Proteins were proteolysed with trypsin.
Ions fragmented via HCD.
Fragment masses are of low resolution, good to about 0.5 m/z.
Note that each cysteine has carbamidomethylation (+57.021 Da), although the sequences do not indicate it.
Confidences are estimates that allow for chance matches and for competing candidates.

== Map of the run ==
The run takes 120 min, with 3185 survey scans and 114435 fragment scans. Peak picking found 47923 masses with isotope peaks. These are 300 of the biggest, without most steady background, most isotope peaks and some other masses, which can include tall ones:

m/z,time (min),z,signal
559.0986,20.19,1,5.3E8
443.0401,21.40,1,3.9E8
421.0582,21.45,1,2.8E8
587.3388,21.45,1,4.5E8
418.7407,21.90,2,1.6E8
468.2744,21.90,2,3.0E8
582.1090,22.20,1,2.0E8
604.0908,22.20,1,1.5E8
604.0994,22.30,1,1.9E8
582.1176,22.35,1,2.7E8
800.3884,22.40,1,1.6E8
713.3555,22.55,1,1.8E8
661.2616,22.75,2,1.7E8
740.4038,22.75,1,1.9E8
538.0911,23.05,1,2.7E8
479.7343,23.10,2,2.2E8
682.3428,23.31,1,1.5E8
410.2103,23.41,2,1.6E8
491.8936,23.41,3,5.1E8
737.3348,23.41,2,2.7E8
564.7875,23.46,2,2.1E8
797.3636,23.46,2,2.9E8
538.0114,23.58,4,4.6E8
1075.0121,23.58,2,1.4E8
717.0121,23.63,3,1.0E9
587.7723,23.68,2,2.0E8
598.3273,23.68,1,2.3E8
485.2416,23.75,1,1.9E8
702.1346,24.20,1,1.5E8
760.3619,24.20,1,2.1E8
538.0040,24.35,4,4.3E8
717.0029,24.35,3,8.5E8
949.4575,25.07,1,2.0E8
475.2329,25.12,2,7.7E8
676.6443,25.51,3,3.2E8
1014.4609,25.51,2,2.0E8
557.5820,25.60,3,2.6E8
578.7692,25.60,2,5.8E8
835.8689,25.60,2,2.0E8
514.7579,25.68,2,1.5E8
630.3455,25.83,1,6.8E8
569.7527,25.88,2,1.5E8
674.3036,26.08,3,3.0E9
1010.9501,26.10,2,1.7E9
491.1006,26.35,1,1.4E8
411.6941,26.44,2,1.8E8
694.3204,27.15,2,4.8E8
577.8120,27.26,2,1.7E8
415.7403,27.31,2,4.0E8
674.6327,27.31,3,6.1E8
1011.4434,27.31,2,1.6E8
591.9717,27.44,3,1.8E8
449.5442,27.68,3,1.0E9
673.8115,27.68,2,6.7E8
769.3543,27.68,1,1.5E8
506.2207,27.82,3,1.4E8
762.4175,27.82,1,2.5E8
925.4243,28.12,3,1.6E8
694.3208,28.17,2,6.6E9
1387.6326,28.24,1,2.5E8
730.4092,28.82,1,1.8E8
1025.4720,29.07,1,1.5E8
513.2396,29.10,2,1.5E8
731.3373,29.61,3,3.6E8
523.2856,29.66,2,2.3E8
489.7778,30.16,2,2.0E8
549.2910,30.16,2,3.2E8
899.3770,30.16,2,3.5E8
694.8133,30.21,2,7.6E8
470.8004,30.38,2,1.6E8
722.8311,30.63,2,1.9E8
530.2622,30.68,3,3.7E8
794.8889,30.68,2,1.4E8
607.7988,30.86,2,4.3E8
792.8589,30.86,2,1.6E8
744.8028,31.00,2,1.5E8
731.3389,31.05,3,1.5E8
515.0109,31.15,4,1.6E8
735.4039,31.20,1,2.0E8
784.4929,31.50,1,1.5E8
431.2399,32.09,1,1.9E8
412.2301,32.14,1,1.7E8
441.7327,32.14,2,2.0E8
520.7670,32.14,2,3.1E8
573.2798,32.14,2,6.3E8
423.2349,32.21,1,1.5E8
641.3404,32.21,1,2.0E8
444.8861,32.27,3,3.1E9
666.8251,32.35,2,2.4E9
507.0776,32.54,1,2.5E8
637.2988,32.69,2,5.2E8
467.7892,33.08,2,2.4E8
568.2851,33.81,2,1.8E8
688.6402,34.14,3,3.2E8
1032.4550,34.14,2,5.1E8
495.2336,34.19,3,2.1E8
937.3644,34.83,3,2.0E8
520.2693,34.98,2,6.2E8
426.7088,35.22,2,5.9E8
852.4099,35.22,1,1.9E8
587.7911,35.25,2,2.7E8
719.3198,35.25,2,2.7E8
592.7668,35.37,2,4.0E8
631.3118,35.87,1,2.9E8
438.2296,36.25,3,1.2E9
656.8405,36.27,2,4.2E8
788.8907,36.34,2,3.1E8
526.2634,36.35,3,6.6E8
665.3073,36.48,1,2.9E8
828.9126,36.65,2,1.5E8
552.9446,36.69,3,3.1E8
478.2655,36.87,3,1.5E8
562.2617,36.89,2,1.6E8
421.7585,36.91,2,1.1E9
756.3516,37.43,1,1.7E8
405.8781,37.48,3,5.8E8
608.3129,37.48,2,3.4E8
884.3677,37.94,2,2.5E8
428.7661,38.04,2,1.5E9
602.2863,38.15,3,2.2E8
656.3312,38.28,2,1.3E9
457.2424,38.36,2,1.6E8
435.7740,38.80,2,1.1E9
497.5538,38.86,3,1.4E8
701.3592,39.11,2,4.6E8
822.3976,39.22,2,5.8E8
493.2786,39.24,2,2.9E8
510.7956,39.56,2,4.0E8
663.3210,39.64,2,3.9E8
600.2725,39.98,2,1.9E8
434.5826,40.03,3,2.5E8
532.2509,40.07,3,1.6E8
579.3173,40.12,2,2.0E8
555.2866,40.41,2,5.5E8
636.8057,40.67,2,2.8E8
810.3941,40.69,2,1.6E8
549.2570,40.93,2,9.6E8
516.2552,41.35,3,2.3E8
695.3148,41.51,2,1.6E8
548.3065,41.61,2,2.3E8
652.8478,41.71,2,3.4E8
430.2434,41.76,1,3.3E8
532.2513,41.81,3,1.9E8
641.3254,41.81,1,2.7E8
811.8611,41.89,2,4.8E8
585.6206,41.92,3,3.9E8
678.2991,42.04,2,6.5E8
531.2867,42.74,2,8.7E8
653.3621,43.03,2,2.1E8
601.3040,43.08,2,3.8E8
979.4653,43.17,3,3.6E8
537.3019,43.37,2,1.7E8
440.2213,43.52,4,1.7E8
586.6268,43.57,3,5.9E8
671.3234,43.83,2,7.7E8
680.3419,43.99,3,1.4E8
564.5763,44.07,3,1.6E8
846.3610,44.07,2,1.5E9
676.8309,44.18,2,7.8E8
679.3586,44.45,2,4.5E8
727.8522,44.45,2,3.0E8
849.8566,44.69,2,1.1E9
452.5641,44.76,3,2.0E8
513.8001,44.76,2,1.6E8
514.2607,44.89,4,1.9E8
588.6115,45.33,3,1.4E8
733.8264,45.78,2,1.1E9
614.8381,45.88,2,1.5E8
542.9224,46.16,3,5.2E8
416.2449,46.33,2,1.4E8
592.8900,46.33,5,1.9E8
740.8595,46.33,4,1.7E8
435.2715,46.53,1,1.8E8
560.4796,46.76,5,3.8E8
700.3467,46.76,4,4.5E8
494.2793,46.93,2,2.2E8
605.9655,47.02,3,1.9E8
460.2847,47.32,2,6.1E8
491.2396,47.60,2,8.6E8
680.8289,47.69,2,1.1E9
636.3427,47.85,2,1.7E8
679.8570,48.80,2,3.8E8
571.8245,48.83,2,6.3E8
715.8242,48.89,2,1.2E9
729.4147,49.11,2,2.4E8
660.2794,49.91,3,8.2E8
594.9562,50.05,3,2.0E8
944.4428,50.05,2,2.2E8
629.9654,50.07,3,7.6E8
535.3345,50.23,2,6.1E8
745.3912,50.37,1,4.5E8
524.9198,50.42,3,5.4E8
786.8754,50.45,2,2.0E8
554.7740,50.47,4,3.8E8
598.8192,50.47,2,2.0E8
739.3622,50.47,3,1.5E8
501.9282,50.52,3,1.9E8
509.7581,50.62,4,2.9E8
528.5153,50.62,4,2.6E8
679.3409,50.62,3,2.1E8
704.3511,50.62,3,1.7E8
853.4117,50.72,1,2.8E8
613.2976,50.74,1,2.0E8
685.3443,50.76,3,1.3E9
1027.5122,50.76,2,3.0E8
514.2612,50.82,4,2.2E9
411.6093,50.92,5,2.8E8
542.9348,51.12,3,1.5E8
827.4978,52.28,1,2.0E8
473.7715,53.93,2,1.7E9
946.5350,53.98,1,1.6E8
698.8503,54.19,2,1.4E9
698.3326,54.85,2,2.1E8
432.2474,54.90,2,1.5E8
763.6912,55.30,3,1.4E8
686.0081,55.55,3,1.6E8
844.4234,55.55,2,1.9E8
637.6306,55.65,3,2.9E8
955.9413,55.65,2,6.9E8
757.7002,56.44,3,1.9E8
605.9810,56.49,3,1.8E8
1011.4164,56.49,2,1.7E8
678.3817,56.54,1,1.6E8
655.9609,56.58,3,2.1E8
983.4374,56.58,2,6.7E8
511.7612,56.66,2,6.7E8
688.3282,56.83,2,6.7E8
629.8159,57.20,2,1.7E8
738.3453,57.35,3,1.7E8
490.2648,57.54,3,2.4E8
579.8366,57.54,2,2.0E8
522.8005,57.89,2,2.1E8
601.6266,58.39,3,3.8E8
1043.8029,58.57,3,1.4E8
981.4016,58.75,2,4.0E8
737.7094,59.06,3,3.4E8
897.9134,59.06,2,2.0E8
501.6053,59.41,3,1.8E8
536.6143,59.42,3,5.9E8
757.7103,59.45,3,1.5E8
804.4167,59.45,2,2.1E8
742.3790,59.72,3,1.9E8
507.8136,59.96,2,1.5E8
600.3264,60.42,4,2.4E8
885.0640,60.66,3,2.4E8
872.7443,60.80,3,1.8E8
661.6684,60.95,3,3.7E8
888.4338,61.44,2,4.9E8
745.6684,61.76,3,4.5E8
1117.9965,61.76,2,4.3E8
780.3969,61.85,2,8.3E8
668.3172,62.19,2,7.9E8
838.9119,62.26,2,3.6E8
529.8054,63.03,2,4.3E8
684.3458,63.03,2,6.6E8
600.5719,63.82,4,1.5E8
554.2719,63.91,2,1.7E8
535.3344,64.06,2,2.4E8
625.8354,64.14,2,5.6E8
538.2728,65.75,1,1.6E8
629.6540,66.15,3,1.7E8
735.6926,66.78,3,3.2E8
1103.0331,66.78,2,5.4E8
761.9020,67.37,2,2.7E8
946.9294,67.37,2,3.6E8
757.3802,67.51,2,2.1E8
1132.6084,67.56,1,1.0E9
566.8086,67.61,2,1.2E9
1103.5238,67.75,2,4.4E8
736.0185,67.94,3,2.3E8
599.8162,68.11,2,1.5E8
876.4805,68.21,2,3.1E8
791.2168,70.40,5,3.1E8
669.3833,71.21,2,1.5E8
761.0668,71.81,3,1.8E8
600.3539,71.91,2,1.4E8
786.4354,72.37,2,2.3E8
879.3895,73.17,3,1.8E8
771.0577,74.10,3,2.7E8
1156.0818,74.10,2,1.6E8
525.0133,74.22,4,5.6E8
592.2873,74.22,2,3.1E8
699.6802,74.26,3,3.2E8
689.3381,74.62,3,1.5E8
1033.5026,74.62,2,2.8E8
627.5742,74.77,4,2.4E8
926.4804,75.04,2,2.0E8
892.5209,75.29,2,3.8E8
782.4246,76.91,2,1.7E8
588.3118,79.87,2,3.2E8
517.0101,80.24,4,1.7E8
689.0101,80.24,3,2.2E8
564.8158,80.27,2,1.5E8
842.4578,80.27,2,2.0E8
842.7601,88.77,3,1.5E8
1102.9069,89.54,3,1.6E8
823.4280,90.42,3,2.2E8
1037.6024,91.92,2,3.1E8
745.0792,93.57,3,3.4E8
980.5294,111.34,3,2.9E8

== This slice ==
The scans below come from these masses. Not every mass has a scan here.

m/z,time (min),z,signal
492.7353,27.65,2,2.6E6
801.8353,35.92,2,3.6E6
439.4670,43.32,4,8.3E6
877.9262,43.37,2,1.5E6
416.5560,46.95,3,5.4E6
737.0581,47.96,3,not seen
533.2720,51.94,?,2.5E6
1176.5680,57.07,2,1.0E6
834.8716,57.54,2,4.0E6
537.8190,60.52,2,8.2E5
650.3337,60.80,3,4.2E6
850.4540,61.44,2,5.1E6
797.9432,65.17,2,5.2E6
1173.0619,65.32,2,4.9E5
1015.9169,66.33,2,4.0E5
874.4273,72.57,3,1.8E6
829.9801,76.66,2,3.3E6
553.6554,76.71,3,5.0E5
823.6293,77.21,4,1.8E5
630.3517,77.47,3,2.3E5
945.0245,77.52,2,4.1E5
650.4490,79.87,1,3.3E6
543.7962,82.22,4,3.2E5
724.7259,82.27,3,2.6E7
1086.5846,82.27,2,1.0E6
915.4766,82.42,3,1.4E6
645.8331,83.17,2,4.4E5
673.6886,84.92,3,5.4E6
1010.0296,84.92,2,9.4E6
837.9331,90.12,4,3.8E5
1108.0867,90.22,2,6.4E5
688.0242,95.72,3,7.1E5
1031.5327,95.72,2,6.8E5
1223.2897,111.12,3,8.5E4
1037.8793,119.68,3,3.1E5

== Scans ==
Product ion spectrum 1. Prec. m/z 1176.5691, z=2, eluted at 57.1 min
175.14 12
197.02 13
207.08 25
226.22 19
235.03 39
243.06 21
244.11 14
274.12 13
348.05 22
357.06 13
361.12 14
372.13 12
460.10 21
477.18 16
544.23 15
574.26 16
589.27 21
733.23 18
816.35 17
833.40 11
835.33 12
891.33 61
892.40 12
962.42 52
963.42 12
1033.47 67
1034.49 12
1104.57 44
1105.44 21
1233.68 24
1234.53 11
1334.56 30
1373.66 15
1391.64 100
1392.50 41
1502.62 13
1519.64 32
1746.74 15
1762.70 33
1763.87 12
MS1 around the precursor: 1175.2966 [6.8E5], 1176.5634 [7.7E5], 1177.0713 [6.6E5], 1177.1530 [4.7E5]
Ranked matches: {"SFLEINEQGTEAAAGTGSEVSVR": 0.99}
Matched peaks:
y1: 175.14
a2: 207.08
b2: 235.03
y2: 274.12
b3: 348.05
y3: 361.12
y4 or b4-NH3: 460.10
b4: 477.18
y5: 589.27
y7: 733.23
b7-NH3 or y8-H2O: 816.35
b7: 833.40
y9: 891.33
y9 13C: 892.40
y10: 962.42
y10 13C: 963.42
y11: 1033.47
y11 13C: 1034.49
y12: 1104.57
y12 13C: 1105.44
y13: 1233.68
y13 13C: 1234.53
y14: 1334.56
y15-H2O or b13-NH3: 1373.66
y15: 1391.64
y15 13C: 1392.50
y16-NH3: 1502.62
y16: 1519.64
b18-NH3: 1746.74
y18: 1762.70
y18 13C: 1763.87

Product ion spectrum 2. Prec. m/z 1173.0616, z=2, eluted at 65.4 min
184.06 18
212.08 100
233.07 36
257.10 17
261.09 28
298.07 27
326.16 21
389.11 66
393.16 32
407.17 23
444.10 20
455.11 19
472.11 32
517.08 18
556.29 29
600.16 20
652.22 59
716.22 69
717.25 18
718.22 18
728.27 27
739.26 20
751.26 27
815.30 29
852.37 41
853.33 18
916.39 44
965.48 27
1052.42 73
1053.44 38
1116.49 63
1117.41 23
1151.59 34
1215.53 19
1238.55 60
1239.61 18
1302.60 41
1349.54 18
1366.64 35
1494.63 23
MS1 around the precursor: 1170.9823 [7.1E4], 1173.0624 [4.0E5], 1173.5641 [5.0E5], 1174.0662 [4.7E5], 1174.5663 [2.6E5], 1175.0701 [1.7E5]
Ranked matches: {"DSLPNPYQQSVSLTVCYM[+15.9949]VK": 0.90}
Matched peaks:
b3-H2O: 298.07
y3: 393.16
y4: 556.29
y11++: 652.22
y5: 716.22
y5 13C: 717.25
y6: 815.30
y7: 916.39
y9: 1116.49
y9 13C: 1117.41
y10: 1215.53
y11: 1302.60

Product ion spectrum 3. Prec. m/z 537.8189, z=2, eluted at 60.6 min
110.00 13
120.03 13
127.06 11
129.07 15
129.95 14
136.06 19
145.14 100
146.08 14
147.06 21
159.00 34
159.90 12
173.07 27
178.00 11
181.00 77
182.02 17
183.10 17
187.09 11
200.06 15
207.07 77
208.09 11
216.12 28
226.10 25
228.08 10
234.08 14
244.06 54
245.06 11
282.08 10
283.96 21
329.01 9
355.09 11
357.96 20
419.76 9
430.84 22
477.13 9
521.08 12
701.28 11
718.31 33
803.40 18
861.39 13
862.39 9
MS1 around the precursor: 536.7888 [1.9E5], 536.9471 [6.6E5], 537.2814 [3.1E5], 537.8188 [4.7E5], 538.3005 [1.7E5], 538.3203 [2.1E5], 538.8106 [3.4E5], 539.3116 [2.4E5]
Ranked matches: {"[+43.0058]-RLELYLPK": 0.35}
Matched peaks:
y1-H2O: 129.07
imm. Y: 136.06
y1: 147.06
b1: 200.06
y2-H2O: 226.10
y2: 244.06
b5-NH3: 701.28
b5: 718.31

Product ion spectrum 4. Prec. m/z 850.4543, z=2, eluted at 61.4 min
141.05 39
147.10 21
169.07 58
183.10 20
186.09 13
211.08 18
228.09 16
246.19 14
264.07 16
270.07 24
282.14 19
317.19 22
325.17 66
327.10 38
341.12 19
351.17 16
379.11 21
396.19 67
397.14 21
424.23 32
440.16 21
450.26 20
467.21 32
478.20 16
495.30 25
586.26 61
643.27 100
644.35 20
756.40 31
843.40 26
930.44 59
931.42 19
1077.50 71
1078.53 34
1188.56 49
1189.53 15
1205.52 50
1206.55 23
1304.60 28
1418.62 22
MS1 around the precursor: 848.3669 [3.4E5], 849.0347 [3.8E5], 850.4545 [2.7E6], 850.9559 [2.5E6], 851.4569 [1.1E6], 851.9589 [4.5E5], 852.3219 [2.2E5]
Ranked matches: {"APLNVQFSSLGPGDAVK": 0.99}
Matched peaks:
a2: 141.05
y1: 147.10
b2: 169.07
y2-H2O: 228.09
y2: 246.19
b3-H2O: 264.07
b3: 282.14
y3: 317.19
b4-NH3: 379.11
b4: 396.19
b4 13C: 397.14
a5: 467.21
b5-NH3: 478.20
b5: 495.30
y6: 586.26
y7: 643.27
y7 13C: 644.35
y8: 756.40
y9: 843.40
y10: 930.44
y10 13C: 931.42
y11: 1077.50
y11 13C: 1078.53
y12-NH3: 1188.56
y12-NH3 13C: 1189.53
y12: 1205.52
y12 13C: 1206.55
y13: 1304.60
y14: 1418.62

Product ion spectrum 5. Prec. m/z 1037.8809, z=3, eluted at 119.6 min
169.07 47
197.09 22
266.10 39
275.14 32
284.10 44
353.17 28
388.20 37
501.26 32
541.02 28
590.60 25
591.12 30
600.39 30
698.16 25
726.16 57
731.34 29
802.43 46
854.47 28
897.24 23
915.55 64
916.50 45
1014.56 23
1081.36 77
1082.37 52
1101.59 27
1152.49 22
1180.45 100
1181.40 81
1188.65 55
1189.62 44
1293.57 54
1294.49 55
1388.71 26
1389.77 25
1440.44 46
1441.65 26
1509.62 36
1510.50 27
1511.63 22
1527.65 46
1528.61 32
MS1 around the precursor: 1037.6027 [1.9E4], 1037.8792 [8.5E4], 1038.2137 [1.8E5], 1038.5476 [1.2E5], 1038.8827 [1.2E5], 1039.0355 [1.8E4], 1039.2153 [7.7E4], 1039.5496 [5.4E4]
Ranked matches: {"ALCEDHPSGNVIFSPVSLSSVLAMVLLGAK": 0.99}
Matched peaks:
y3: 275.14
y4: 388.20
y5: 501.26
b10++: 541.02
b11++: 591.12
y6: 600.39
a6: 698.16
b6: 726.16
y7: 731.34
y8: 802.43
b17-H2O++ or b17-NH3++: 897.24
y9: 915.55
y9 13C: 916.50
y10: 1014.56
b10: 1081.36
b10 13C: 1082.37
y11: 1101.59
a11: 1152.49
b11: 1180.45
b11 13C: 1181.40
y12: 1188.65
y12 13C: 1189.62
b12: 1293.57
b12 13C: 1294.49
y14: 1388.71
y14 13C: 1389.77
b14-H2O: 1509.62
b14-H2O 13C: 1510.50
b14: 1527.65
b14 13C: 1528.61

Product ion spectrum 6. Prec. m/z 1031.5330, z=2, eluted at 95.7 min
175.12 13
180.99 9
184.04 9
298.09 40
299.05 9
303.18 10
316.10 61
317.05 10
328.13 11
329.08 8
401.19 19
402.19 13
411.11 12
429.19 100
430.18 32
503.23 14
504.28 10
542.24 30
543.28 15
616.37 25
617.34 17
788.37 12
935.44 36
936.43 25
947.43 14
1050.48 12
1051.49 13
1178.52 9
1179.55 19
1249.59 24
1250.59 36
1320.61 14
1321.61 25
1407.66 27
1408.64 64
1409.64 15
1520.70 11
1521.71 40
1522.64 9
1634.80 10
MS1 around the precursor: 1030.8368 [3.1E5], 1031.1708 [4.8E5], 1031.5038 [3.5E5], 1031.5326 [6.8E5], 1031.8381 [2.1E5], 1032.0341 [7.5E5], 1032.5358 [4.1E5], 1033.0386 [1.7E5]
Ranked matches: {"[+43.0058]-GTNLLLSAAQDFGDITVQR": 0.85}
Matched peaks:
y1: 175.12
b2-H2O: 184.04
b3-H2O: 298.09
y2: 303.18
b3: 316.10
a4: 401.19
y3: 402.19
b4-H2O: 411.11
b4: 429.19
b4 13C: 430.18
y4: 503.23
b5: 542.24
y5: 616.37
y7: 788.37
y8: 935.44
y8 13C: 936.43
y9: 1050.48
y10: 1178.52
y11: 1249.59
y12: 1320.61
y13: 1407.66
y14: 1520.70

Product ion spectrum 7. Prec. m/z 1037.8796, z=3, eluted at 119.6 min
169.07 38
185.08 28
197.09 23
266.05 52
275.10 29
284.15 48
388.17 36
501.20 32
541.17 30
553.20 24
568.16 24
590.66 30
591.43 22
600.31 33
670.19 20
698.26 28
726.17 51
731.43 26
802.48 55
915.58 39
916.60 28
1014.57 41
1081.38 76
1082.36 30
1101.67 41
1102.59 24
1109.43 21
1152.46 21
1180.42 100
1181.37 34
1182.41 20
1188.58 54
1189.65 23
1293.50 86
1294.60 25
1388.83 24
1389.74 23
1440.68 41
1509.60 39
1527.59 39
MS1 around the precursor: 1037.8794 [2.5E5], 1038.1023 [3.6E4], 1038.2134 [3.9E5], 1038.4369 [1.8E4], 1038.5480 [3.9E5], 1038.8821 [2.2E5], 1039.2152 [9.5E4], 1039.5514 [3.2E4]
The same precursor as scan 5 and at about the same time. Recurring here: that scan's y5, y6, y7, y8, y9, y10, y12 and y14.
Ranked matches: {"ALCEDHPSGNVIFSPVSLSSVLAMVLLGAK": 0.99}
Matched peaks:
b2: 185.08
y3: 275.10
y4: 388.17
y5: 501.20
b10++: 541.17
b11++: 590.66
y6: 600.31
a6: 698.26
b6: 726.17
y7: 731.43
y8: 802.48
y9: 915.58
y9 13C: 916.60
y10: 1014.57
b10: 1081.38
b10 13C: 1082.36
y11 or y22++: 1101.67
a11: 1152.46
b11: 1180.42
b11 13C: 1181.37
y12: 1188.58
y12 13C: 1189.65
b12: 1293.50
b12 13C: 1294.60
y14: 1388.83
y14 13C: 1389.74
b13: 1440.68
b14-H2O: 1509.60
b14: 1527.59

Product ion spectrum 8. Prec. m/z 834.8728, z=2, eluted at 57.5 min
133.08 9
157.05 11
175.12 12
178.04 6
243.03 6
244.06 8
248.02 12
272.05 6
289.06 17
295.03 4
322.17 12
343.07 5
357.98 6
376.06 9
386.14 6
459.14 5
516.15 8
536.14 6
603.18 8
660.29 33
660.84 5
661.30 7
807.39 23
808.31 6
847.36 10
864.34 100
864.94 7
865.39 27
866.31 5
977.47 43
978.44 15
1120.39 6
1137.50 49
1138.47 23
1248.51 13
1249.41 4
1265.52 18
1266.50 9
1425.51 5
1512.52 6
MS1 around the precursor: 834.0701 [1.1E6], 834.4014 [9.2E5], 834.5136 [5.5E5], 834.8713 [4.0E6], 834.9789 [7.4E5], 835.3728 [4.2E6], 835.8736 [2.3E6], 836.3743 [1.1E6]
Ranked matches: {"[+43.0058]-LSCQCLGFGSGHFR": 0.85}
Matched peaks:
b1: 157.05
y1: 175.12
b2: 244.06
y2: 322.17
a3: 376.06
b3-H2O: 386.14
y3: 459.14
y4: 516.15
y5: 603.18
y6: 660.29
y7: 807.39
y7 13C: 808.31
y8-NH3: 847.36
y8: 864.34
y9: 977.47
y9 13C: 978.44
y10-NH3: 1120.39
y10: 1137.50
y10 13C: 1138.47
y11-NH3: 1248.51
y11-NH3 13C: 1249.41
y11: 1265.52
y11 13C: 1266.50
y12: 1425.51
y13: 1512.52

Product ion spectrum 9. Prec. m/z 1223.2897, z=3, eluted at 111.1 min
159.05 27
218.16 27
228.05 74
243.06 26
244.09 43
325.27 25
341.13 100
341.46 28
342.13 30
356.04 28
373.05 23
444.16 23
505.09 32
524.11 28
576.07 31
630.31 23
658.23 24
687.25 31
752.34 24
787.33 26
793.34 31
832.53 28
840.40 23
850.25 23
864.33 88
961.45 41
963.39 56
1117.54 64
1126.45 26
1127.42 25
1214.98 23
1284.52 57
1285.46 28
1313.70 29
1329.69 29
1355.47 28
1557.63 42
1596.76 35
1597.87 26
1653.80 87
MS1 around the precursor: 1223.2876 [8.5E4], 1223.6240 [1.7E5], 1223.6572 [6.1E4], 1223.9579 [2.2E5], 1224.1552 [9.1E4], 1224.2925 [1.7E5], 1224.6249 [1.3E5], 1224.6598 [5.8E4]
Ranked matches: {"LNIAGTDTLVFSVVINQVLLSDAGTYVCQAGDDAK": 0.90}
Matched peaks:
y2: 218.16
b2: 228.05
b3: 341.13
y5: 505.09
y6: 576.07
y7-NH3: 687.25
y8: 864.33
y9: 963.39
a11: 1117.54
y10: 1126.45
y12: 1284.52
y12 13C: 1285.46
b13-H2O: 1313.70
y13: 1355.47
y15: 1557.63

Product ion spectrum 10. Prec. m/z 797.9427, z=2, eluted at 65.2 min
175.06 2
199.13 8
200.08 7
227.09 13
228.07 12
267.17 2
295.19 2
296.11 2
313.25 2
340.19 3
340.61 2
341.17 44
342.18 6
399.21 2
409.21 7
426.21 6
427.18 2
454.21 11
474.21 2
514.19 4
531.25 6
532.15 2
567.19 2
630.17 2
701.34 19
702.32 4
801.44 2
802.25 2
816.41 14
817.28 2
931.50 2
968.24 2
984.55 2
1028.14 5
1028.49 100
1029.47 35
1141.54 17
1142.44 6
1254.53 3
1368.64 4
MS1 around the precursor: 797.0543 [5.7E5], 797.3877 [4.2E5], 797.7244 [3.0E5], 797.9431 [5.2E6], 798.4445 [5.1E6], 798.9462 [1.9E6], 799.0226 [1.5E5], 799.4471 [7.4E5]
Ranked matches: {"ILNLLPDDAVGPTTR": 0.99}
Matched peaks:
y1: 175.06
a2: 199.13
b2: 227.09
a3: 313.25
b3: 341.17
y8++: 409.21
a4: 426.21
b4: 454.21
y4: 474.21
y5-NH3: 514.19
y5: 531.25
y5 13C: 532.15
y6: 630.17
y7: 701.34
y7 13C: 702.32
y8: 816.41
y8 13C: 817.28
y9: 931.50
y10: 1028.49
y10 13C: 1029.47
y11: 1141.54
y11 13C: 1142.44
y12: 1254.53
y13: 1368.64

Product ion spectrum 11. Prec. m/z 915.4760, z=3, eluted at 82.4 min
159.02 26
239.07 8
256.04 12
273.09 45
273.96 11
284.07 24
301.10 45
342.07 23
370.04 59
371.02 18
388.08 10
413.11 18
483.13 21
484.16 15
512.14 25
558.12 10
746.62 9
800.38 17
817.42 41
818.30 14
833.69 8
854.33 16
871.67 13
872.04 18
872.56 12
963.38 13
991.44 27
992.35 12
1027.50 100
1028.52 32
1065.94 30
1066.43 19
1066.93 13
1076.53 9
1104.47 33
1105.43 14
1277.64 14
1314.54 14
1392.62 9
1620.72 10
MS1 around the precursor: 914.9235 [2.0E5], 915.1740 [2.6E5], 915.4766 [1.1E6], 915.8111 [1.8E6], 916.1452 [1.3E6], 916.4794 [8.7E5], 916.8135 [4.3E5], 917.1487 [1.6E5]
Ranked matches: {"NWSLLPEDAVVQDHIPLPTTEELK": 0.90}
Matched peaks:
imm. W: 159.02
a2: 273.09
b2-NH3: 284.07
b2: 301.10
b3-H2O: 370.04
b3-H2O 13C: 371.02
b3: 388.08
b4-H2O: 483.13
y7-NH3: 800.38
y7: 817.42
y7 13C: 818.30
y9: 1027.50
y9 13C: 1028.52
y19++: 1065.94
y11: 1277.64
y12: 1392.62

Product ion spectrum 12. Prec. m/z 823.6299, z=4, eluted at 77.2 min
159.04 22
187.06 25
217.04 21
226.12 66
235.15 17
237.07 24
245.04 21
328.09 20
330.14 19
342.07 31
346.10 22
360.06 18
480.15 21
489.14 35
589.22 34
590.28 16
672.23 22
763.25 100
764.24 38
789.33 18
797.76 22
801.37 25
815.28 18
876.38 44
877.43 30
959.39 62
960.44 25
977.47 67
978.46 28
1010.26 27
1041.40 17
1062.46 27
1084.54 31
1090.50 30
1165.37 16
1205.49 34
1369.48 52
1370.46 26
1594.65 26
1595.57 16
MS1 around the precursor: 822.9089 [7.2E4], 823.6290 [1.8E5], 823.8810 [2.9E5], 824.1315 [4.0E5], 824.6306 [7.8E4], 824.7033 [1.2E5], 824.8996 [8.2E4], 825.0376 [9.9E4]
Ranked matches: {"RPCFSDLTLDETYVPKPFDGESFTFHAD": 0.90}
Matched peaks:
y2-H2O: 187.06
a2: 226.12
b2-NH3: 237.07
y4++: 245.04
y3: 342.07
b8-H2O++: 480.15
y4: 489.14
b6: 763.25
b6 13C: 764.24
y14-NH3++ or y14-H2O++: 789.33
y14++: 797.76
b7: 876.38
b7 13C: 877.43
b8-H2O: 959.39
b8-H2O 13C: 960.44
b8: 977.47
b8 13C: 978.46
y9 or b17++: 1010.26
a9: 1062.46
b9: 1090.50
b10: 1205.49
y12: 1369.48
y12 13C: 1370.46
y14: 1594.65
y14 13C: 1595.57

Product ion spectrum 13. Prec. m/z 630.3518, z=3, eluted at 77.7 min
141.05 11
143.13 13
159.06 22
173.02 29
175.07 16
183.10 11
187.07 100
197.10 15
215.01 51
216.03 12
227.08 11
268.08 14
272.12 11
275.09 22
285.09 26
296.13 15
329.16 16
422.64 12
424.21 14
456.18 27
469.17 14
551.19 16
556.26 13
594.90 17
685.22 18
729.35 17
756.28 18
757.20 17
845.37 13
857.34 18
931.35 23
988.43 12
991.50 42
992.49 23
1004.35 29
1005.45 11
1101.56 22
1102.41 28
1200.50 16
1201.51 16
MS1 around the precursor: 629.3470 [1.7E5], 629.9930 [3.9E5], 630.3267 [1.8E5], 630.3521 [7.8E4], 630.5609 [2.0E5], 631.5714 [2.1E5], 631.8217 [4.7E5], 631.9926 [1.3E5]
Ranked matches: {"[+43.0058]-EFLPIVGHVQVAQVPGR": 0.40}
Matched peaks:
b1: 173.02
y1: 175.07
y4++ or y2-NH3: 215.01
y3: 329.16
y5: 556.26
y14++: 729.35

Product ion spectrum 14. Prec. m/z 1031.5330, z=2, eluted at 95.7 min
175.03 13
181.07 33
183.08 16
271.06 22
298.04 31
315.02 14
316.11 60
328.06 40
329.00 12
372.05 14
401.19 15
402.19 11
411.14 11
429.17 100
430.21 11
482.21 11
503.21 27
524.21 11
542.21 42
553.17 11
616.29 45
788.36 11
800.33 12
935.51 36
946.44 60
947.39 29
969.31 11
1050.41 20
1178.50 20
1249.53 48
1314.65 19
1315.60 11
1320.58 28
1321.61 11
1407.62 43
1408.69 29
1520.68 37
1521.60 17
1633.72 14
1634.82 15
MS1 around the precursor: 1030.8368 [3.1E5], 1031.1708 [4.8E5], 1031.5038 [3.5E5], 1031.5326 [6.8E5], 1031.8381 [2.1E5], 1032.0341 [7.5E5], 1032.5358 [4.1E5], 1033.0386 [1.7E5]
The same precursor as scan 6 and at about the same time. Shared peaks include scan 6's y7, y8, y9, y10, y11, y12, y13 and y14.
Ranked matches: {"[+43.0058]-GTNLLLSAAQDFGDITVQR": 0.80}
Matched peaks:
y1: 175.03
b3-H2O: 298.04
b3: 316.11
a4: 401.19
y3: 402.19
b4-H2O: 411.14
b4: 429.17
b4 13C: 430.21
y4: 503.21
b5-H2O: 524.21
b5: 542.21
y5: 616.29
y7: 788.36
y8: 935.51
y9: 1050.41
y10: 1178.50
y11: 1249.53
b13-NH3: 1314.65
b13-NH3 13C: 1315.60
y12: 1320.58
y12 13C: 1321.61
y13: 1407.62
y13 13C: 1408.69
y14: 1520.68
y14 13C: 1521.60
y15: 1633.72
y15 13C: 1634.82

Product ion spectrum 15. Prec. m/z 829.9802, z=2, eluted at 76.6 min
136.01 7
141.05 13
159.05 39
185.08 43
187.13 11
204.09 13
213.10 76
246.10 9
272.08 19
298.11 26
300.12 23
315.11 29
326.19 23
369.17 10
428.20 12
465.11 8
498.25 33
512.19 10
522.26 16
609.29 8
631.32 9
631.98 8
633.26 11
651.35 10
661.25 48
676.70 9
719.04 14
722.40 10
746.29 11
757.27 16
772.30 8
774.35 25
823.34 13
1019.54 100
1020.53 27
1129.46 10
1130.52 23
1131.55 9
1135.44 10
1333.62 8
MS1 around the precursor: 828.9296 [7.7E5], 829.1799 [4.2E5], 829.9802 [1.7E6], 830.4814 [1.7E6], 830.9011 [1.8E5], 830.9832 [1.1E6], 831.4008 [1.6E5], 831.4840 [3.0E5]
Ranked matches: {"IVLWQPVTAEYIVK": 0.99}
Matched peaks:
imm. Y: 136.01
imm. W: 159.05
a2: 185.08
b2: 213.10
y2: 246.10
a3: 298.11
b3: 326.19
b4: 512.19
y4: 522.26
y5-H2O: 633.26
y5: 651.35
y6: 722.40
y7: 823.34
y9: 1019.54
y9 13C: 1020.53
y10-NH3: 1130.52
y10-NH3 13C: 1131.55
y11: 1333.62

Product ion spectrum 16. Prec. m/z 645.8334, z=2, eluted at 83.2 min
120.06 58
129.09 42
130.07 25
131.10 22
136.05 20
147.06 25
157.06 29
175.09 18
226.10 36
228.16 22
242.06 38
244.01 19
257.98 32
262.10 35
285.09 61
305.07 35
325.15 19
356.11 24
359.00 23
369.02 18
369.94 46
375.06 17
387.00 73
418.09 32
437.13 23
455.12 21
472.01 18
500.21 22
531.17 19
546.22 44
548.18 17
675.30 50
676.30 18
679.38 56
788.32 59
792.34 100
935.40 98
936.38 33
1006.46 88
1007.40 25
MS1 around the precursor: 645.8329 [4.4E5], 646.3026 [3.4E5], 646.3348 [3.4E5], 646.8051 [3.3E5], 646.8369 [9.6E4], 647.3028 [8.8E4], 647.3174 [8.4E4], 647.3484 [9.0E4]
Ranked matches: {"[+43.0058]-LQAFIESHFR": 0.80}
Matched peaks:
imm. F: 120.06
a1: 129.09
b1: 157.06
y1: 175.09
b2: 285.09
y2-NH3: 305.07
b3: 356.11
y4: 546.22
y5: 675.30
y5 13C: 676.30
y6: 788.32
y7: 935.40
y7 13C: 936.38
y8: 1006.46
y8 13C: 1007.40

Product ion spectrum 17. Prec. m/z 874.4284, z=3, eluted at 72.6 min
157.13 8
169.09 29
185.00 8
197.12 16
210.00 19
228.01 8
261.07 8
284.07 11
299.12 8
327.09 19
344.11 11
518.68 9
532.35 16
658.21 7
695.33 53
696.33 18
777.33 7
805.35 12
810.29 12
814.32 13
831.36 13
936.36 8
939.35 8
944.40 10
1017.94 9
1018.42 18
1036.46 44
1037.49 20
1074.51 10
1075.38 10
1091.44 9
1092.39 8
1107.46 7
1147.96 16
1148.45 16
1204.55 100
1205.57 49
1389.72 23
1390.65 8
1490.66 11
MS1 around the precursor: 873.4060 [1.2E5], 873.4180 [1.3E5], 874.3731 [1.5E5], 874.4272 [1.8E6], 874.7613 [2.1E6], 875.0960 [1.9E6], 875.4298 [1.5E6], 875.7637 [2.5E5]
Ranked matches: {"[+43.0058]-SPVFLYEDHTGKPAPEDYPLFR": 0.85}
Matched peaks:
y1-H2O: 157.13
b2-H2O: 210.00
b2: 228.01
a3: 299.12
b3: 327.09
y8++: 518.68
y4: 532.35
y5: 695.33
y5 13C: 696.33
y14-H2O++: 805.35
y6: 810.29
y14++: 814.32
y21+++: 831.36
y16++: 936.36
y7: 939.35
y17++: 1017.94
y8: 1036.46
y8 13C: 1037.49
y18++: 1074.51
y9: 1107.46
y19++: 1147.96
y10: 1204.55
y10 13C: 1205.57
y12: 1389.72
y12 13C: 1390.65
y13: 1490.66

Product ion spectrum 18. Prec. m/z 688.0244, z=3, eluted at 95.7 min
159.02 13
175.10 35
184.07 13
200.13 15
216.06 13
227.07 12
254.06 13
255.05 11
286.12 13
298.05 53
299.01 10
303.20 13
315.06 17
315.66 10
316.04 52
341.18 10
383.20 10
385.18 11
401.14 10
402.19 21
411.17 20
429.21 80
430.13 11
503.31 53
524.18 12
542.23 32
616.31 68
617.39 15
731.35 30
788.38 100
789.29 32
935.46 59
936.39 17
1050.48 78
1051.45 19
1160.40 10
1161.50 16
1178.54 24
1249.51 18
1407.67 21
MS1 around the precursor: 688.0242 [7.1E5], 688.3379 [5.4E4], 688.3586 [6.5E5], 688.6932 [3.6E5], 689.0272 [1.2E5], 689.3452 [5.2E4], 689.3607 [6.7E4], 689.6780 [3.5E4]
The same neutral mass as scan 6, in a different charge state and at about the same time. Recurring here: that scan's y4, y5, y7, y8, y9, y10, y11 and y13.
Ranked matches: {"[+43.0058]-GTNLLLSAAQDFGDITVQR": 0.80}
Matched peaks:
y1: 175.10
b2-H2O: 184.07
y2-NH3: 286.12
b3-H2O: 298.05
y2: 303.20
b3: 316.04
y3-NH3: 385.18
a4: 401.14
y3: 402.19
b4-H2O: 411.17
b4: 429.21
b4 13C: 430.13
y4: 503.31
b5-H2O: 524.18
b5: 542.23
y5: 616.31
y5 13C: 617.39
y6: 731.35
y7: 788.38
y7 13C: 789.29
y8: 935.46
y8 13C: 936.39
y9: 1050.48
y9 13C: 1051.45
y10-NH3: 1161.50
y10: 1178.54
y11: 1249.51
y13: 1407.67

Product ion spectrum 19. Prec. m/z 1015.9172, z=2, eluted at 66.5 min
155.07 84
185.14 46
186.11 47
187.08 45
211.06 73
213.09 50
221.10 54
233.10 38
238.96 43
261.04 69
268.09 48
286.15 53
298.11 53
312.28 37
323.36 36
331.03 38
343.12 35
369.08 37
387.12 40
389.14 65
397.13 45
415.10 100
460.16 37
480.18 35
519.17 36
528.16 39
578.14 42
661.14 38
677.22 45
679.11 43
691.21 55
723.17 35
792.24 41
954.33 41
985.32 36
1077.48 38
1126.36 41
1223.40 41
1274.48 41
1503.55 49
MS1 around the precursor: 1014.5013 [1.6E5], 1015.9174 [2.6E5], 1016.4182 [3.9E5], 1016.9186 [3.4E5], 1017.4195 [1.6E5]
Ranked matches: {"LPGMEYVDGDFQCHTFD": 0.99}
Matched peaks:
b2: 211.06
b3: 268.09
y4: 519.17
b5: 528.16
y5: 679.11
b6: 691.21
y7: 954.33
b10: 1077.48
y9: 1126.36
y12: 1503.55

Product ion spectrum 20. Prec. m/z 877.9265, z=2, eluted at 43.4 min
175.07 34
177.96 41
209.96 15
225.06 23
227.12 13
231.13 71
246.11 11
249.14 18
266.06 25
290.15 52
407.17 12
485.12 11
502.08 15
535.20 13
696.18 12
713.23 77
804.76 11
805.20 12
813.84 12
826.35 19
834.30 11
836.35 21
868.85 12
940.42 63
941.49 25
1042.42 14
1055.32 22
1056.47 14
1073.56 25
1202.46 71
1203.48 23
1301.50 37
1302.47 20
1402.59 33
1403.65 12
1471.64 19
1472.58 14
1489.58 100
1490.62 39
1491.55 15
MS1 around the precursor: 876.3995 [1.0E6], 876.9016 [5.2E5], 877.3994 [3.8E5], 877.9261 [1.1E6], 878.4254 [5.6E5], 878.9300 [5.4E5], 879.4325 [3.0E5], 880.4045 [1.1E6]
Ranked matches: {"KHSTVFDNLPNPDDR": 0.99}
Matched peaks:
y1: 175.07
b2-NH3: 249.14
b2: 266.06
y2: 290.15
y4-NH3: 485.12
y4: 502.08
b5-H2O: 535.20
y6-NH3: 696.18
y6: 713.23
y14-H2O++: 804.76
y14++: 813.84
y7: 826.35
precursor-H2O++: 868.85
y8: 940.42
y8 13C: 941.49
b9: 1042.42
y9: 1055.32
y9 13C: 1056.47
y10: 1202.46
y10 13C: 1203.48
y11: 1301.50
y11 13C: 1302.47
y12: 1402.59
y12 13C: 1403.65
y13-H2O: 1471.64
y13: 1489.58
y13 13C: 1490.62

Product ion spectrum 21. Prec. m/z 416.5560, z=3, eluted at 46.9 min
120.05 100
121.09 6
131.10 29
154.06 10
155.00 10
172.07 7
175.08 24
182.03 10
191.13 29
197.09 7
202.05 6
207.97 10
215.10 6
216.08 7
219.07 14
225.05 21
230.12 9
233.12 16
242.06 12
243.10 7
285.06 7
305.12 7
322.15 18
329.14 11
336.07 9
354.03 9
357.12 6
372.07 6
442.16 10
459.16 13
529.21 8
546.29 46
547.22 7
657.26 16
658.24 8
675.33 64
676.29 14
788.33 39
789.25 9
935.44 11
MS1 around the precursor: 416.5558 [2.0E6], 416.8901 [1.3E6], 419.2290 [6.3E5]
Ranked matches: {"LQAFIESHFR": 0.99}
Matched peaks:
imm. F: 120.05
y1: 175.08
b2-NH3: 225.05
y3++: 230.12
b2: 242.06
a3: 285.06
y2-NH3: 305.12
y2: 322.15
y5-H2O++: 329.14
y3-NH3 or b4-H2O: 442.16
y3: 459.16
y4-NH3: 529.21
y4: 546.29
y4 13C: 547.22
y5-H2O: 657.26
y5-H2O 13C: 658.24
y5: 675.33
y5 13C: 676.29
y6: 788.33
y6 13C: 789.25
y7: 935.44

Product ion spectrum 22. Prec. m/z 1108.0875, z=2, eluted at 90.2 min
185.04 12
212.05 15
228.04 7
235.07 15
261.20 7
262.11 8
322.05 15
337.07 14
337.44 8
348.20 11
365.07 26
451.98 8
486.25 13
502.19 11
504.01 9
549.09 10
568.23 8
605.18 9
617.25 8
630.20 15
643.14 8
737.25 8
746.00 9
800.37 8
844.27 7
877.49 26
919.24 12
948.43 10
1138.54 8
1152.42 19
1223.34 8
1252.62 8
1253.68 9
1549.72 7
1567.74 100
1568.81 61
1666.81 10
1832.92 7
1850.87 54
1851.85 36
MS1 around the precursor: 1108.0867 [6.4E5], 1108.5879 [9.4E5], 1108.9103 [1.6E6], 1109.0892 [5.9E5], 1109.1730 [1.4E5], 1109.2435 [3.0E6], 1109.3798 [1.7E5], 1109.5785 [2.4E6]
Ranked matches: {"[+43.0058]-ALHPSVPAFGGSSFLAFPTLR": 0.40}
Matched peaks:
b2: 228.04
a3: 337.07
b3: 365.07
y4: 486.25
b5: 549.09
b13-H2O++: 617.25
b6-H2O: 630.20
y7-NH3: 800.37
y17++: 877.49
y10: 1138.54
y12: 1252.62
y15-H2O: 1549.72
y15: 1567.74
y15 13C: 1568.81
y16: 1666.81
y18-H2O: 1832.92
y18: 1850.87
y18 13C: 1851.85

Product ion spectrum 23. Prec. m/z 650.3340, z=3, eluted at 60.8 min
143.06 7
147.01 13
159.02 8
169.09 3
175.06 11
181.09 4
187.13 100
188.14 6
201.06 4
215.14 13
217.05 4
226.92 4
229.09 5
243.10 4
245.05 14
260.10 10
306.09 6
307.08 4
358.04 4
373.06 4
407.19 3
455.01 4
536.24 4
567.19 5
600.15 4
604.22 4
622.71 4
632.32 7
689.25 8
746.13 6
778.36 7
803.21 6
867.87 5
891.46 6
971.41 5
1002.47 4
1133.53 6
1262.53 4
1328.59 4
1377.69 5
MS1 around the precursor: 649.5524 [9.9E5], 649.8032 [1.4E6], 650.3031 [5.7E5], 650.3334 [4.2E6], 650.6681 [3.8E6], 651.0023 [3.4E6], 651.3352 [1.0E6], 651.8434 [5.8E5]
Ranked matches: {"TIEDLDENQLKNEFLK": 0.99}
Matched peaks:
y1: 147.01
a2: 187.13
b2: 215.14
y2-NH3: 243.10
y2: 260.10
y3: 407.19
y4: 536.24
y9++: 567.19
y10-H2O++: 622.71
y11++: 689.25
y6: 778.36
y13++: 803.21
y14++: 867.87
y7: 891.46
y8-NH3: 1002.47
y9: 1133.53
y10: 1262.53
y11: 1377.69

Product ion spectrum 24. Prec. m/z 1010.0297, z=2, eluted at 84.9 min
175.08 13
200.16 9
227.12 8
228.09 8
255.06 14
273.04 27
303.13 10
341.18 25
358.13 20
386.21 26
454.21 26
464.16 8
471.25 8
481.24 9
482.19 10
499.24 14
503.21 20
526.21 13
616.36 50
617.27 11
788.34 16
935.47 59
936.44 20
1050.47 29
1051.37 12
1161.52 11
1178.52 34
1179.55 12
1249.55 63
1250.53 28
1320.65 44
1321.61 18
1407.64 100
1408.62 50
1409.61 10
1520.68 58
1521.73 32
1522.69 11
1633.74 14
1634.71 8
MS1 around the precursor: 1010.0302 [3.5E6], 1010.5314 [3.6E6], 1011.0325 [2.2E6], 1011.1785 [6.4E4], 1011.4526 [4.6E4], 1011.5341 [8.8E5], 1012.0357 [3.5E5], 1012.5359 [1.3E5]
Compared with scan 6, this peptide measures about 43.01 Da lighter. Shared peaks include that scan's y7, y8, y9, y10, y11, y12, y13 and y14. Moved by the same mass: scan 6's b3 to 273.04, b4 to 386.21, b5 to 499.24.
Ranked matches: {"GTNLLLSAAQDFGDITVQR": 0.99}
Matched peaks:
y1: 175.08
b3-H2O: 255.06
b3: 273.04
y2: 303.13
a4: 358.13
b4: 386.21
a5: 471.25
b5-H2O: 481.24
b5-NH3: 482.19
b5: 499.24
y4: 503.21
y9++: 526.21
y5: 616.36
y5 13C: 617.27
y7: 788.34
y8: 935.47
y8 13C: 936.44
y9: 1050.47
y9 13C: 1051.37
y10-NH3: 1161.52
y10: 1178.52
y10 13C: 1179.55
y11: 1249.55
y11 13C: 1250.53
y12: 1320.65
y12 13C: 1321.61
y13: 1407.64
y13 13C: 1408.62
y14: 1520.68
y14 13C: 1521.73
y15: 1633.74
y15 13C: 1634.71

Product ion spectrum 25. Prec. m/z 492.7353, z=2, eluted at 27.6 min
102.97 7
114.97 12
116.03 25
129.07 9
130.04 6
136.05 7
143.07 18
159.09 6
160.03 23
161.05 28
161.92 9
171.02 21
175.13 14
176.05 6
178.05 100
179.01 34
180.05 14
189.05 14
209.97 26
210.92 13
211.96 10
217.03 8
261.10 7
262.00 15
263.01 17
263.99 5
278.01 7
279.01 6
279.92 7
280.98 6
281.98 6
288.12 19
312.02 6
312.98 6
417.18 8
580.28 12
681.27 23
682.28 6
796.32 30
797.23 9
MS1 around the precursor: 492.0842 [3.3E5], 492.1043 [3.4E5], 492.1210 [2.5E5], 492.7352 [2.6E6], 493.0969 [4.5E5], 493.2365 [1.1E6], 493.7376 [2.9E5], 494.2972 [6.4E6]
Ranked matches: {"STDTYELR": 0.99}
Matched peaks:
imm. Y: 136.05
a2: 161.05
b2-H2O: 171.02
y1: 175.13
b2: 189.05
y2: 288.12
y3: 417.18
y4: 580.28
y5: 681.27
y5 13C: 682.28
y6: 796.32
y6 13C: 797.23

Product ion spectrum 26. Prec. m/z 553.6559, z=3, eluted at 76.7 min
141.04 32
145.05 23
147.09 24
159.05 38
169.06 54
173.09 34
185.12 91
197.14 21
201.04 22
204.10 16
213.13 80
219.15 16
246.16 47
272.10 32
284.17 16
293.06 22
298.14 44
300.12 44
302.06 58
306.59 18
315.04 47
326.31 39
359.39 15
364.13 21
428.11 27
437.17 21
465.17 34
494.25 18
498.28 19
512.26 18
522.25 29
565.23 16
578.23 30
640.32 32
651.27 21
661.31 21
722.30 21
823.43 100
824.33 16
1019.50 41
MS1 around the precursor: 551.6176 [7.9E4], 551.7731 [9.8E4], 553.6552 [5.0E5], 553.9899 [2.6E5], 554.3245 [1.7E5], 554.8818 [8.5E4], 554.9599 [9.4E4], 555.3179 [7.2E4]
Same neutral mass as scan 15, at another charge and at about the same time. Shared peaks include scan 15's b2, b4, y2, y4, y5, y6, y7 and y9.
Ranked matches: {"IVLWQPVTAEYIVK": 0.99}
Matched peaks:
y1: 147.09
imm. W: 159.05
a2: 185.12
b2: 213.13
y2: 246.16
a3: 298.14
b3 or y5++: 326.31
y3: 359.39
b4-H2O: 494.25
b4: 512.26
y4: 522.25
b5: 640.32
y5: 651.27
y6: 722.30
y7: 823.43
y7 13C: 824.33
y9: 1019.50

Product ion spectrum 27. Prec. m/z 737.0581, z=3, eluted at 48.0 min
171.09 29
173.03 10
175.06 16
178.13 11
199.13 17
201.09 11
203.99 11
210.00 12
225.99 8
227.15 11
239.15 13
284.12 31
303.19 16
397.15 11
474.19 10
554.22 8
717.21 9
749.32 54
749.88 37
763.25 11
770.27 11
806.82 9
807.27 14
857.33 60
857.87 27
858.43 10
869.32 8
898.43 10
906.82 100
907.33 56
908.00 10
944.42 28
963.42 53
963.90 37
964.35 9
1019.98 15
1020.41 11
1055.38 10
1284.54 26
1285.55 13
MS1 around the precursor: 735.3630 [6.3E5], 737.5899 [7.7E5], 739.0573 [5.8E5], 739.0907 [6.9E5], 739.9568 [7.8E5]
Ranked matches: {"VAIIVTDGRPQDQVNEVAER": 0.99}
Matched peaks:
b2: 171.09
y1: 175.06
b4++: 199.13
b3: 284.12
b4: 397.15
y4: 474.19
y6: 717.21
y13++: 749.32
y14++: 807.27
y15++: 857.33
y16-NH3++ or y16-H2O++: 898.43
y16++: 906.82
y8: 944.42
y17++: 963.42
y18++: 1019.98
y19++: 1055.38
y11: 1284.54
y11 13C: 1285.55

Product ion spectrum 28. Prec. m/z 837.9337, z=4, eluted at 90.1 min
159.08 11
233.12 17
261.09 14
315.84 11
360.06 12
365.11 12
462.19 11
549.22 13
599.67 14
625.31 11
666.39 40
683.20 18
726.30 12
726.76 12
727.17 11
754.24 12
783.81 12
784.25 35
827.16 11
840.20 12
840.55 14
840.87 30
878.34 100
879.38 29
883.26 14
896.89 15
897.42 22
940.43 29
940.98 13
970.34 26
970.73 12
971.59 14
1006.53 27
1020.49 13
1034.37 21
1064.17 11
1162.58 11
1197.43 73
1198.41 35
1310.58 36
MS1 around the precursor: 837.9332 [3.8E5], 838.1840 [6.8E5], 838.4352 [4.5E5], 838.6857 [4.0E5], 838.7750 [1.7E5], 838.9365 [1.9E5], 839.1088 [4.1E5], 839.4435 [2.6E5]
Ranked matches: {"YPPPAVEADAADIVFLIDSSDGVKPDGIAHIR": 0.99}
Matched peaks:
a2: 233.12
b2: 261.09
b6: 625.31
y6: 666.39
a7 or y14++: 726.30
b7: 754.24
y15++: 784.25
y16++: 840.87
y8: 878.34
y8 13C: 879.38
y17++: 897.42
b9: 940.43
y18++: 970.34
y9: 1006.53
y19++: 1020.49
y11: 1162.58
b12: 1197.43
b12 13C: 1198.41
b13: 1310.58

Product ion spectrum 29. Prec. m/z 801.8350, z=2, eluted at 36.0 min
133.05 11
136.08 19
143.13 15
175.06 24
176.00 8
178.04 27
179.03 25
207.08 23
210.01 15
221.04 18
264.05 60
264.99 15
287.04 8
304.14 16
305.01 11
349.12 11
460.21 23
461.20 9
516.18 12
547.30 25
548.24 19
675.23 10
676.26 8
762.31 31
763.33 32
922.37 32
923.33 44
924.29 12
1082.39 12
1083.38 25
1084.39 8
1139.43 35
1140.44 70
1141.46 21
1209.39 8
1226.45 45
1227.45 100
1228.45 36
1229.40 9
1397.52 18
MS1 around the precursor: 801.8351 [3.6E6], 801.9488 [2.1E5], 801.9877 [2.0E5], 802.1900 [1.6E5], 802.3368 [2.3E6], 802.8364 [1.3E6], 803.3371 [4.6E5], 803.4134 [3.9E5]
Ranked matches: {"[+43.0058]-YGLSGCCSQSGVER": 0.85}
Matched peaks:
imm. Y: 136.08
y1: 175.06
b1: 207.08
b2: 264.05
y2-NH3: 287.04
y2: 304.14
a3: 349.12
y4: 460.21
y4 13C: 461.20
y5: 547.30
y6: 675.23
y7: 762.31
y8: 922.37
y9: 1082.39
y10: 1139.43
y11-NH3: 1209.39
y11: 1226.45

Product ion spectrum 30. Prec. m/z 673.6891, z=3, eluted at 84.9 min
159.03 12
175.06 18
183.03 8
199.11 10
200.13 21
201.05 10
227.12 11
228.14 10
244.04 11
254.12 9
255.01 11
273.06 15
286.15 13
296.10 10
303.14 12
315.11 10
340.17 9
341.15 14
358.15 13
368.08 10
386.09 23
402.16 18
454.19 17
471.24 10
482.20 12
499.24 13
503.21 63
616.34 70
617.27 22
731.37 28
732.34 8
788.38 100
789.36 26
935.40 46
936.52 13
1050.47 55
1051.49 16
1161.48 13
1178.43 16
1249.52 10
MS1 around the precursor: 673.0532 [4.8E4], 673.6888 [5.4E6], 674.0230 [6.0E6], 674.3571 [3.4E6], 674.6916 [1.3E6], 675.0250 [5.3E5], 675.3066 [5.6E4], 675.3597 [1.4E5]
The same neutral mass as scan 24, at another charge and at about the same time. The peaks in common include scan 24's y2, y4, y5, y7, y8, y9, y10 and y11.
Ranked matches: {"GTNLLLSAAQDFGDITVQR": 0.99}
Matched peaks:
b2: 159.03
y1: 175.06
b3-H2O: 255.01
b3: 273.06
y2-NH3: 286.15
y2: 303.14
a4: 358.15
b4-H2O: 368.08
b4: 386.09
y3: 402.16
a5: 471.24
b5-NH3: 482.20
b5: 499.24
y4: 503.21
y5: 616.34
y5 13C: 617.27
y6: 731.37
y6 13C: 732.34
y7: 788.38
y7 13C: 789.36
y8: 935.40
y8 13C: 936.52
y9: 1050.47
y9 13C: 1051.49
y10-NH3: 1161.48
y10: 1178.43
y11: 1249.52

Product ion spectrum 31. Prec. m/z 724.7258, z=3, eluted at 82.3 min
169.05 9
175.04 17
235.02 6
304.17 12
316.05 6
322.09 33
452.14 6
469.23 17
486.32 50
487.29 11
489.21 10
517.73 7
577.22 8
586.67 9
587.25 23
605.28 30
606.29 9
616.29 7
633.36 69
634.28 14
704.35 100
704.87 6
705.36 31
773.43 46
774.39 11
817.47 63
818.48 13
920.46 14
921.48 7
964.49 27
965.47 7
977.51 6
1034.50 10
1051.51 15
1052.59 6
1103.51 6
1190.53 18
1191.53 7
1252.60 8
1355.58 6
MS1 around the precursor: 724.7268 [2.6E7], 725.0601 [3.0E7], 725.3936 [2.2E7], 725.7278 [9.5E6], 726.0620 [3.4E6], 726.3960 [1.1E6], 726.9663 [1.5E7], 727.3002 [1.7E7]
Ranked matches: {"ALHPSVPAFGGSSFLAFPTLR": 0.99}
Matched peaks:
y1: 175.04
b3-H2O: 304.17
b3: 322.09
y4-NH3: 469.23
y4: 486.32
y4 13C: 487.29
b10++: 489.21
b11++: 517.73
a6: 577.22
b6-H2O: 587.25
b6: 605.28
b6 13C: 606.29
y5-NH3: 616.29
y5: 633.36
y5 13C: 634.28
y6: 704.35
b8: 773.43
b8 13C: 774.39
y7: 817.47
y7 13C: 818.48
b9: 920.46
b9 13C: 921.48
y8: 964.49
y8 13C: 965.47
b10: 977.51
b11: 1034.50
y9: 1051.51
y9 13C: 1052.59
b12-H2O: 1103.51
b13-H2O: 1190.53
b13-H2O 13C: 1191.53
y12: 1252.60
b14: 1355.58

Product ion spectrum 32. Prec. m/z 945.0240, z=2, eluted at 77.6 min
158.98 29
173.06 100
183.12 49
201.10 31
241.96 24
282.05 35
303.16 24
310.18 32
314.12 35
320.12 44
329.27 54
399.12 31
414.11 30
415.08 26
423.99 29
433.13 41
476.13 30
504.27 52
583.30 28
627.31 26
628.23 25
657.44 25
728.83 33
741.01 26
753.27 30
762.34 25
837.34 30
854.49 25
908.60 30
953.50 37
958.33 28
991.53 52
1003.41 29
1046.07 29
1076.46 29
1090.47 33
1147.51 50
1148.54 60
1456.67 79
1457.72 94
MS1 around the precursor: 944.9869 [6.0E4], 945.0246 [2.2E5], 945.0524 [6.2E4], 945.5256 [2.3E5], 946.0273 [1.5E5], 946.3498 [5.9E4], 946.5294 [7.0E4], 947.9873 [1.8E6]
Ranked matches: {"[+43.0058]-EFLPIVGHVQVAQVPGR": 0.85}
Matched peaks:
b1: 173.06
b2: 320.12
y3: 329.27
b3: 433.13
y6: 627.31
y14++: 728.83
y8: 854.49
y9: 953.50
y10: 1090.47
y11: 1147.51
y14: 1456.67

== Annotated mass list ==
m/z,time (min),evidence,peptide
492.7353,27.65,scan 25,STDTYELR
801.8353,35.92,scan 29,[+43.0058]-YGLSGCCSQSGVER
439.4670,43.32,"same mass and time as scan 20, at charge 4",KHSTVFDNLPNPDDR
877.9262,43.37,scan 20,KHSTVFDNLPNPDDR
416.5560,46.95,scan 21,LQAFIESHFR
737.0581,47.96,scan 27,VAIIVTDGRPQDQVNEVAER
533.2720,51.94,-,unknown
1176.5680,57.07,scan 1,SFLEINEQGTEAAAGTGSEVSVR
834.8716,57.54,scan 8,[+43.0058]-LSCQCLGFGSGHFR
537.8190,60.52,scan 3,[+43.0058]-RLELYLPK (only a guess)
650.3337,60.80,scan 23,TIEDLDENQLKNEFLK
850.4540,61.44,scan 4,APLNVQFSSLGPGDAVK
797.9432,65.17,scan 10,ILNLLPDDAVGPTTR
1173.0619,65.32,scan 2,DSLPNPYQQSVSLTVCYM[+15.9949]VK
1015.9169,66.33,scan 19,LPGMEYVDGDFQCHTFD
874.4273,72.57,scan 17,[+43.0058]-SPVFLYEDHTGKPAPEDYPLFR
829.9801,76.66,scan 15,IVLWQPVTAEYIVK
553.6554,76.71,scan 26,IVLWQPVTAEYIVK
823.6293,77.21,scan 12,RPCFSDLTLDETYVPKPFDGESFTFHAD
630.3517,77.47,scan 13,[+43.0058]-EFLPIVGHVQVAQVPGR (only a guess)
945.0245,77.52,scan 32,[+43.0058]-EFLPIVGHVQVAQVPGR
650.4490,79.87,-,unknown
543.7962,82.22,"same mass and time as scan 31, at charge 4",ALHPSVPAFGGSSFLAFPTLR
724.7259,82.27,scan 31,ALHPSVPAFGGSSFLAFPTLR
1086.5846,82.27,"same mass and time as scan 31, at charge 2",ALHPSVPAFGGSSFLAFPTLR
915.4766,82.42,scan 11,NWSLLPEDAVVQDHIPLPTTEELK
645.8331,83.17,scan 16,[+43.0058]-LQAFIESHFR (uncertain)
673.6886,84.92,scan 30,GTNLLLSAAQDFGDITVQR
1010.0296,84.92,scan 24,GTNLLLSAAQDFGDITVQR
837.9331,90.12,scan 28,YPPPAVEADAADIVFLIDSSDGVKPDGIAHIR
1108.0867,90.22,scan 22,[+43.0058]-ALHPSVPAFGGSSFLAFPTLR (only a guess)
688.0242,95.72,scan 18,[+43.0058]-GTNLLLSAAQDFGDITVQR (uncertain)
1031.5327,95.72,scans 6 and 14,[+43.0058]-GTNLLLSAAQDFGDITVQR
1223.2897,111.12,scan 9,LNIAGTDTLVFSVVINQVLLSDAGTYVCQAGDDAK
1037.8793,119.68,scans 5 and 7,ALCEDHPSGNVIFSPVSLSSVLAMVLLGAK